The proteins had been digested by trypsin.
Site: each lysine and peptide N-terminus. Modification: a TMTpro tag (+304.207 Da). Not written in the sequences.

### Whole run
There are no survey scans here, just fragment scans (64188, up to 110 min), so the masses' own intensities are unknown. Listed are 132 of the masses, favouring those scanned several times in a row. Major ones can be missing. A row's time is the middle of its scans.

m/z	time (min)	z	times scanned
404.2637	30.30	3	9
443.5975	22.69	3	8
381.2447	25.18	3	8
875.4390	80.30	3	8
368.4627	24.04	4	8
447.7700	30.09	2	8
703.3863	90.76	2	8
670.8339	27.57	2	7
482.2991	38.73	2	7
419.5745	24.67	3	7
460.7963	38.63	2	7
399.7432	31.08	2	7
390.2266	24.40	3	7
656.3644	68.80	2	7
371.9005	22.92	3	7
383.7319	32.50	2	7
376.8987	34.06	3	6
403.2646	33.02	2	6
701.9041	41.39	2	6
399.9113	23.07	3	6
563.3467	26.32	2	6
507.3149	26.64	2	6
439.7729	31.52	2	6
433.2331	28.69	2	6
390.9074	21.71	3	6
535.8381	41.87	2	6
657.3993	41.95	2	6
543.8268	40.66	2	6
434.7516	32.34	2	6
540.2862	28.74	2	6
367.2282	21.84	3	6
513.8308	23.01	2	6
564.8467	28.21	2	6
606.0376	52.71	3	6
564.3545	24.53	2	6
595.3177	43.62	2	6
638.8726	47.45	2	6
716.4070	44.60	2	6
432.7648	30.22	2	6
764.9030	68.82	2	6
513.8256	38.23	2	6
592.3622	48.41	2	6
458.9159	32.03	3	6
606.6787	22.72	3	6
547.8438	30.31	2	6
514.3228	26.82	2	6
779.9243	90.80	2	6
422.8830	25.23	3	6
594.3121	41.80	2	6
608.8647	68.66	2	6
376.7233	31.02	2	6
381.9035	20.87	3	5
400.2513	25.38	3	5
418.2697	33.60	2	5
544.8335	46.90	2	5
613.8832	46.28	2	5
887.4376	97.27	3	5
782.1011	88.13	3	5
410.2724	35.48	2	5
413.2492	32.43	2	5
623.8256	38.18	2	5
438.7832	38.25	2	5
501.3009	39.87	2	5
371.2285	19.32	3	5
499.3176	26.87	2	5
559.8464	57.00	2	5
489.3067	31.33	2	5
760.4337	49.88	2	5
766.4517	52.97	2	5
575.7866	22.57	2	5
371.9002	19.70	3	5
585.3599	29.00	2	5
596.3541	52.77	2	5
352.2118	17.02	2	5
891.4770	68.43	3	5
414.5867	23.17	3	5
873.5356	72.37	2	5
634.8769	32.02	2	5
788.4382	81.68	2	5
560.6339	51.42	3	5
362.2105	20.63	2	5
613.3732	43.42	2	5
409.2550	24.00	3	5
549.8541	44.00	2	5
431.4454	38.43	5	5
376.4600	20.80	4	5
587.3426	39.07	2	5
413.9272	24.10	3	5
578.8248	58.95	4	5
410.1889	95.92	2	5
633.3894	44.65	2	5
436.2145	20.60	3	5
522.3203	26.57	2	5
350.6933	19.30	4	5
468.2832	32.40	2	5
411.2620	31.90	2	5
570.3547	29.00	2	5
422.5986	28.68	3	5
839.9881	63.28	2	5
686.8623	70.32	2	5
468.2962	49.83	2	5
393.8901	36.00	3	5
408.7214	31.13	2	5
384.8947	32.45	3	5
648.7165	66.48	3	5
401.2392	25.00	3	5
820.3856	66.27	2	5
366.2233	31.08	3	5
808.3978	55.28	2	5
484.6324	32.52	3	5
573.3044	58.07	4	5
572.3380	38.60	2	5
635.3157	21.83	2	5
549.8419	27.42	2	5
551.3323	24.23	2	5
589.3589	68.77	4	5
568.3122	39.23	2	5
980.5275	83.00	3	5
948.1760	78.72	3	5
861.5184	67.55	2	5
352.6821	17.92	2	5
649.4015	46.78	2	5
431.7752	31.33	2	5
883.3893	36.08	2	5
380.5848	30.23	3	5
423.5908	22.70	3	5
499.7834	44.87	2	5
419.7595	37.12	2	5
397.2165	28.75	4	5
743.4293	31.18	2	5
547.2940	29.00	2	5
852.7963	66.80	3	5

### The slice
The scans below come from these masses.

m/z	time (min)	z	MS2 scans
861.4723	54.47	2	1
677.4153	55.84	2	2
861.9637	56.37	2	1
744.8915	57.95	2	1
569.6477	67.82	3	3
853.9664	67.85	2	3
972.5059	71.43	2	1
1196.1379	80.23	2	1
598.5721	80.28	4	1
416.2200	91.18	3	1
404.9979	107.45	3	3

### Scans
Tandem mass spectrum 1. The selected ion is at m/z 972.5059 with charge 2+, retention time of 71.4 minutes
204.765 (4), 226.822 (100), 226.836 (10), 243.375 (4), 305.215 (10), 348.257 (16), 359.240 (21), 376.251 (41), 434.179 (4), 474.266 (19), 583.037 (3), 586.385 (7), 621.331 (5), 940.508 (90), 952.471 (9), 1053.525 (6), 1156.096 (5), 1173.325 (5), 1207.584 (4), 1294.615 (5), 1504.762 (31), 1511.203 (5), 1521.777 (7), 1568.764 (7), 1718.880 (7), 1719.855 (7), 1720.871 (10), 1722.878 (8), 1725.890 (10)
Fragment annotation: 359.240: y3 +ALR, 474.266: y4 +D, 952.471: y8, 1053.525: y9 +T, 1568.764: y14, 376.251: b1 +A, 586.385: b3 +PI, 1504.762: y14-CH4SO, 1521.777: b12-CH4SO, 348.257: a1, 940.508: precursor-CH4SO++, 305.215: intact tag
Sequences that fit:
- APISAM[Oxidation]TSYIDDALR, probability 90%

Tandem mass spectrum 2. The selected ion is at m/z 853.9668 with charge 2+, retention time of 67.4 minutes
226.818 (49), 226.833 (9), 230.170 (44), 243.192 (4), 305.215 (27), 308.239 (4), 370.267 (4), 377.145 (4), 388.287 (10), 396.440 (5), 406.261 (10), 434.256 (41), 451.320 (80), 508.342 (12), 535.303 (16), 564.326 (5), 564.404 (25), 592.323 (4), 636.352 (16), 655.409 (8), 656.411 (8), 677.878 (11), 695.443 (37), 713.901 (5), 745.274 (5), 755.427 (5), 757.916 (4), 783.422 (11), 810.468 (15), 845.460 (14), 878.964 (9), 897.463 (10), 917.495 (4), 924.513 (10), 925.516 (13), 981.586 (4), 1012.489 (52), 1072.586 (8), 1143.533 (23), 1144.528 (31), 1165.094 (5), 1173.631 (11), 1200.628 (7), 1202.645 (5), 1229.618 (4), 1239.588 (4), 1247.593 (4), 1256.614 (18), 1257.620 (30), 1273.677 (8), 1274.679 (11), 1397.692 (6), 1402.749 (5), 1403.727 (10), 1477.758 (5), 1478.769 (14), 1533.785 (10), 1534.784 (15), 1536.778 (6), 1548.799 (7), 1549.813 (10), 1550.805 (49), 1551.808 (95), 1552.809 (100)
Fragment annotation: 451.320: y1 +K, 564.404: y2 +I, 695.443: y3 +M, 810.468: y4 +D, 924.513: y5 +N, 1273.677: y8 +TTF, 434.256: b1 +Q[Deamidated], 535.303: b2 +T, 636.352: b3 +T, 783.422: b4 +F, 897.463: b5 +N, 1012.489: b6 +D, 1143.533: b7 +M, 1256.614: b8 +I, 1239.588: b8-NH3, 406.261: a1, 755.427: a4, 845.460: precursor-NH3++, 377.145: int(FND), 305.215: intact tag, 1144.528: b7 isotope, 1274.679: y8 isotope
Sequences that fit:
- Q[Deamidated]TTFNDMIK, probability 99%

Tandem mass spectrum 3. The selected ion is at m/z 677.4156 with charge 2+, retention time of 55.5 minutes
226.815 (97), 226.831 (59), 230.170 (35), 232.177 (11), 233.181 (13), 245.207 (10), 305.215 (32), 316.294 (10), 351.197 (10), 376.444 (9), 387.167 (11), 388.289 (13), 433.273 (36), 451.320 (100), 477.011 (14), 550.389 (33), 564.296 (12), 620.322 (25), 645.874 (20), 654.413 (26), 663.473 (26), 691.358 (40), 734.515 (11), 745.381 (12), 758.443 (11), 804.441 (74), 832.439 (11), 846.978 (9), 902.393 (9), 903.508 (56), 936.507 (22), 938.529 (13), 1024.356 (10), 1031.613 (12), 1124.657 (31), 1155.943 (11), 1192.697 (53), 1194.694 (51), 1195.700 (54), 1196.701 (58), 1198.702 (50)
Fragment annotation: 451.320: y1 +K, 550.389: y2 +V, 663.473: y3 +L, 734.515: y4 +A, 620.322: b3 +DAE, 691.358: b4 +A, 804.441: b5 +L, 903.508: b6 +V, 305.215: intact tag
Sequences that fit:
- DAEALVK, probability 45%

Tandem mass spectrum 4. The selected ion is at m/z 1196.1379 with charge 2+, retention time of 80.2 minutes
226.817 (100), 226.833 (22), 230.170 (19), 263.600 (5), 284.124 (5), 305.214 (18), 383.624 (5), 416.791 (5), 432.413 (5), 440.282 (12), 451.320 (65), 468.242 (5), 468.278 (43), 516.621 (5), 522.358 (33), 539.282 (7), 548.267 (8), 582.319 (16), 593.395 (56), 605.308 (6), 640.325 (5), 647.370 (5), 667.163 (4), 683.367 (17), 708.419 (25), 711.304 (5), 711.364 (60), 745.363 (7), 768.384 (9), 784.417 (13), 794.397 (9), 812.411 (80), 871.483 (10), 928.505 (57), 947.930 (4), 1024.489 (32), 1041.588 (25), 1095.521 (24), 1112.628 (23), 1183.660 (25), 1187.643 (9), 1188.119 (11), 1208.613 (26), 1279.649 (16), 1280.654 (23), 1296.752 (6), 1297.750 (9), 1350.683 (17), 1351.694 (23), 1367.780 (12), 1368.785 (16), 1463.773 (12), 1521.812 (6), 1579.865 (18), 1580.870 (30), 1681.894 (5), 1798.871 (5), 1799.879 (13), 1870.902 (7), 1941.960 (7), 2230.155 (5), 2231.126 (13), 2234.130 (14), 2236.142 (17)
Fragment annotation: 451.320: y1 +K, 522.358: y2 +A, 593.395: y3 +A, 708.419: y4 +D, 871.483: y5 +Y, 928.505: y6 +G, 1041.588: y7 +L, 1112.628: y8 +A, 1183.660: y9 +A, 1296.752: y10 +L, 1367.780: y11 +A, 1579.865: y13 +PD, 468.278: b1 +Y, 582.319: b2 +N, 711.364: b3 +E, 812.411: b4 +T, 1024.489: b6 +PD, 1095.521: b7 +A, 1208.613: b8 +L, 1279.649: b9 +A, 1350.683: b10 +A, 1463.773: b11 +L, 1798.871: b14 +GYD, 794.397: b4-H2O, 440.282: a1, 683.367: a3, 784.417: a4, 284.124: int(PDA), 468.242: int(PDALA), 539.282: int(PDALAA), 305.214: intact tag, 1280.654: b9 isotope, 1351.694: b10 isotope, 1368.785: y11 isotope, 1580.870: y13 isotope
Sequences that fit:
- YNETPDALAALGYDAAK, probability 99%

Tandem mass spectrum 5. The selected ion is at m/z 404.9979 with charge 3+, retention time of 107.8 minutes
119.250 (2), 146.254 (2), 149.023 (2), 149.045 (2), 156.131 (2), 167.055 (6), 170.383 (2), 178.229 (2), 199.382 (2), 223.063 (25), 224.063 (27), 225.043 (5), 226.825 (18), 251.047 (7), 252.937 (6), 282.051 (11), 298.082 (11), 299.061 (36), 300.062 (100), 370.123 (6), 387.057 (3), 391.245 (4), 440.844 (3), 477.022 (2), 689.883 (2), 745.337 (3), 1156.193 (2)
Fragment annotation: none made
Sequences that fit: unknown

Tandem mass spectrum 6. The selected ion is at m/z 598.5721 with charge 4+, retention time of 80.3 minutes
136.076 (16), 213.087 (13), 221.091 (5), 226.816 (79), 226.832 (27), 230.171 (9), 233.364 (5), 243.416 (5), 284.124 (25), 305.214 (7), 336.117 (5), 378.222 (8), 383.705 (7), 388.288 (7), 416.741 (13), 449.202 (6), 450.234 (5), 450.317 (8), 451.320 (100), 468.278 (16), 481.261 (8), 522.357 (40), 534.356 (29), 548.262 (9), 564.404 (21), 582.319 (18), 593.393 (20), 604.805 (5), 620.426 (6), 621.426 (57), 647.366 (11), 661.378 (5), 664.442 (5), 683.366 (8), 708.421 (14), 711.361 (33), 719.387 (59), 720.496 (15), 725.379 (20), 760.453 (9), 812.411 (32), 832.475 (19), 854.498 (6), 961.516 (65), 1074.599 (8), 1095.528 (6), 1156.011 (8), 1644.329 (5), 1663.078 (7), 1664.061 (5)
The same neutral mass as scan 4, in a different charge state and at about the same time. Recurring here: that scan's b2, b3, b4, b7, y1, y2, y3 and y4.
Fragment annotation: 451.320: y1 +K, 522.357: y2 +A, 593.393: y3 +A, 708.421: y4 +D, 468.278: b1 +Y, 582.319: b2 +N, 711.361: b3 +E, 812.411: b4 +T, 1095.528: b7 +PDA, 683.366: a3, 284.124: int(PDA), 336.117: int(GYD), 449.202: int(LGYD), 136.076: Imm-Y, 305.214: intact tag
Sequences that fit:
- YNETPDALAALGYDAAK, probability 99%

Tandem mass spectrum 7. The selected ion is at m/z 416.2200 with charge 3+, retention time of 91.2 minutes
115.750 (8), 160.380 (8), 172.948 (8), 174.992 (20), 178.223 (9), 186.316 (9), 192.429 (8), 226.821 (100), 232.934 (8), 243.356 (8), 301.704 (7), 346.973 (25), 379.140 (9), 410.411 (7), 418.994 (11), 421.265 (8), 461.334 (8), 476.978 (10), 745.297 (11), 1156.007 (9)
Fragment annotation: none made
Sequences that fit: unknown

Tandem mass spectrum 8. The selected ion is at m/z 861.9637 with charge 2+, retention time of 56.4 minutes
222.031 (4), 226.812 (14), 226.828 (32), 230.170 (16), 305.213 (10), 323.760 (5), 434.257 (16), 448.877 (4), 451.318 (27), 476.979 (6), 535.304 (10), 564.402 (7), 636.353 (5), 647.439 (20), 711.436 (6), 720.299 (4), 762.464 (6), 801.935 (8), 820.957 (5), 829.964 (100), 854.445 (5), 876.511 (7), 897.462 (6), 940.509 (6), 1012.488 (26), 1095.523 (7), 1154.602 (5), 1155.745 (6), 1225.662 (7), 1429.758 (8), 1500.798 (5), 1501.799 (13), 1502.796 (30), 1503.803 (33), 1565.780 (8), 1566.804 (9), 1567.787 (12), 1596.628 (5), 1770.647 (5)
Against scan 2, the neutral mass is about 15.99 Da heavier. Recurring here: scan 2's b1, b2, b3, b5, b6, y1 and y2. Moved by the same mass: scan 2's y3 to 711.436, y5 to 940.509.
Fragment annotation: 451.318: y1 +K, 564.402: y2 +I, 711.436: y3 +M[Oxidation], 940.509: y5 +ND, 434.257: b1 +Q[Deamidated], 535.304: b2 +T, 636.353: b3 +T, 897.462: b5 +FN, 1012.488: b6 +D, 647.439: y3-CH4SO, 762.464: y4-CH4SO, 876.511: y5-CH4SO, 1095.523: b7-CH4SO, 829.964: precursor-CH4SO++, 305.213: intact tag
Sequences that fit:
- Q[Deamidated]TTFNDM[Oxidation]IK, probability 99%

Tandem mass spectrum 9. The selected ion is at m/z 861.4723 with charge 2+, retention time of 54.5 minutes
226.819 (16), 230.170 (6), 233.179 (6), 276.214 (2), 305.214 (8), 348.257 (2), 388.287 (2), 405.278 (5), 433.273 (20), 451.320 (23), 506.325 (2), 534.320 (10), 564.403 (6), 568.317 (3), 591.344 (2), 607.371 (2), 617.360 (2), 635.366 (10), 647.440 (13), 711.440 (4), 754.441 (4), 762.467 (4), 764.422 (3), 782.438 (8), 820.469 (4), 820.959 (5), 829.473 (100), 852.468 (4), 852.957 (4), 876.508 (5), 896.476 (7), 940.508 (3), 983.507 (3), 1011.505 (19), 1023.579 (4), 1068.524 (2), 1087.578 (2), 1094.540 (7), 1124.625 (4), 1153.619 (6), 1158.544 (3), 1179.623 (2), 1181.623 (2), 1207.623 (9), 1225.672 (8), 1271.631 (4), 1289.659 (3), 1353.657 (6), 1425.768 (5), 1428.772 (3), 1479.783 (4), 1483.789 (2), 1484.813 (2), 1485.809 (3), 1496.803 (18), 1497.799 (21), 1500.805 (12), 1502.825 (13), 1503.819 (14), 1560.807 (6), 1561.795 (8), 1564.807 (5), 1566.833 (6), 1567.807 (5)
Compared with scan 8, the neutral mass is about 0.98 Da lighter. Shared peaks include that scan's y1, y2, y3 and y5. Shifted by that mass: that scan's b1 to 433.273, b2 to 534.320, b3 to 635.366, b5 to 896.476, b6 to 1011.505.
Fragment annotation: 451.320: y1 +K, 564.403: y2 +I, 711.440: y3 +M[Oxidation], 940.508: y5 +ND, 1087.578: y6 +F, 433.273: b1 +Q, 534.320: b2 +T, 635.366: b3 +T, 782.438: b4 +F, 896.476: b5 +N, 1011.505: b6 +D, 1158.544: b7 +M[Oxidation], 1271.631: b8 +I, 647.440: y3-CH4SO, 762.467: y4-CH4SO, 876.508: y5-CH4SO, 1023.579: y6-CH4SO, 1124.625: y7-CH4SO, 1225.672: y8-CH4SO, 617.360: b3-H2O, 764.422: b4-H2O, 1094.540: b7-CH4SO, 1207.623: b8-CH4SO, 405.278: a1, 506.325: a2, 607.371: a3, 754.441: a4, 983.507: a6, 829.473: precursor-CH4SO++, 852.468: precursor-H2O++, 852.957: precursor-NH3++, 305.214: intact tag
Sequences that fit:
- QTTFNDM[Oxidation]IK, probability 99%

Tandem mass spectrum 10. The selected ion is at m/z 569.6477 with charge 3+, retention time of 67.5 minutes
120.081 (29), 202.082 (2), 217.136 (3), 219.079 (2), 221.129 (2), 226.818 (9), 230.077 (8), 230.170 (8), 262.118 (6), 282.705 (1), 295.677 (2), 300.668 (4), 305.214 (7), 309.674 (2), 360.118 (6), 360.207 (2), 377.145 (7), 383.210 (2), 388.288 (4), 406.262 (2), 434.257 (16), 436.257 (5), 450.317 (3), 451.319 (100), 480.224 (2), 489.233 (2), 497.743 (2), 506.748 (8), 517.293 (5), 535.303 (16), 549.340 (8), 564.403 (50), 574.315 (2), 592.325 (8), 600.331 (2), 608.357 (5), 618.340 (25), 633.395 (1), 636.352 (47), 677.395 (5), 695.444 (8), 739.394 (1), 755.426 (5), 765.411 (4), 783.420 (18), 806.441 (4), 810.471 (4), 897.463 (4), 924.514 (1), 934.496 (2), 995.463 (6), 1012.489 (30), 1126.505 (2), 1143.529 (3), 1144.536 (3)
The same neutral mass as scan 2, in a different charge state and at about the same time. Shared peaks include that scan's b5, b6, b7, y1, y2, y3, y4 and y5.
Fragment annotation: 451.319: y1 +K, 564.403: y2 +I, 282.705: y2++, 695.444: y3 +M, 810.471: y4 +D, 924.514: y5 +N, 434.257: b1 +Q[Deamidated], 535.303: b2 +T, 636.352: b3 +T, 783.420: b4 +F, 897.463: b5 +N, 1012.489: b6 +D, 1143.529: b7 +M, 517.293: b2-H2O, 618.340: b3-H2O, 765.411: b4-H2O, 995.463: b6-NH3, 1126.505: b7-NH3, 406.262: a1, 608.357: a3, 755.426: a4, 202.082: int(ND-CO), 230.077: int(ND), 262.118: int(FN), 377.145: int(FND), 120.081: Imm-F, 305.214: intact tag, 1144.536: b7 isotope
Sequences that fit:
- Q[Deamidated]TTFNDMIK, probability 99%

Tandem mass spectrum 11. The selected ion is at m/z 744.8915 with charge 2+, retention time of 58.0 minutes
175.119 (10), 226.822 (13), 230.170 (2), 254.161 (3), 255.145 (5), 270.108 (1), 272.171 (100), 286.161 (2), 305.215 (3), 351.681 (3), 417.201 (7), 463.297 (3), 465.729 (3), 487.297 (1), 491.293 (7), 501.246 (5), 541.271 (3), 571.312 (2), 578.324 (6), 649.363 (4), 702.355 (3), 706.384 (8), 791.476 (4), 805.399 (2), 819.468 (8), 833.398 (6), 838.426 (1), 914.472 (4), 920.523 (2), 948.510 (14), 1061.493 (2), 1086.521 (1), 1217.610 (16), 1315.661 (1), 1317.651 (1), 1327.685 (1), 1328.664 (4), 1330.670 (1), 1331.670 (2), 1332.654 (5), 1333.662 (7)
Fragment annotation: 175.119: y1 +R, 272.171: y2 +P, 541.271: y5 +PGD, 491.293: b1 +W, 578.324: b2 +S, 649.363: b3 +A, 706.384: b4 +G, 819.468: b5 +I, 948.510: b6 +E, 1217.610: b9 +PGD, 254.161: y2-H2O, 255.145: y2-NH3, 463.297: a1, 791.476: a5, 270.108: int(PGD), 305.215: intact tag
Sequences that fit:
- WSAGIEPGDPR, probability 99%

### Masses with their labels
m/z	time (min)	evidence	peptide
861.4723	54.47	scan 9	QTTFNDM[Oxidation]IK
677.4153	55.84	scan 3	DAEALVK (only a guess)
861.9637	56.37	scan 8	Q[Deamidated]TTFNDM[Oxidation]IK
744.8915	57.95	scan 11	WSAGIEPGDPR
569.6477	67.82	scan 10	Q[Deamidated]TTFNDMIK
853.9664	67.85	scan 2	Q[Deamidated]TTFNDMIK
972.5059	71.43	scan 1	APISAM[Oxidation]TSYIDDALR
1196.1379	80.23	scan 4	YNETPDALAALGYDAAK
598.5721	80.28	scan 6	YNETPDALAALGYDAAK
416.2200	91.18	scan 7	unknown
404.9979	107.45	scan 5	unknown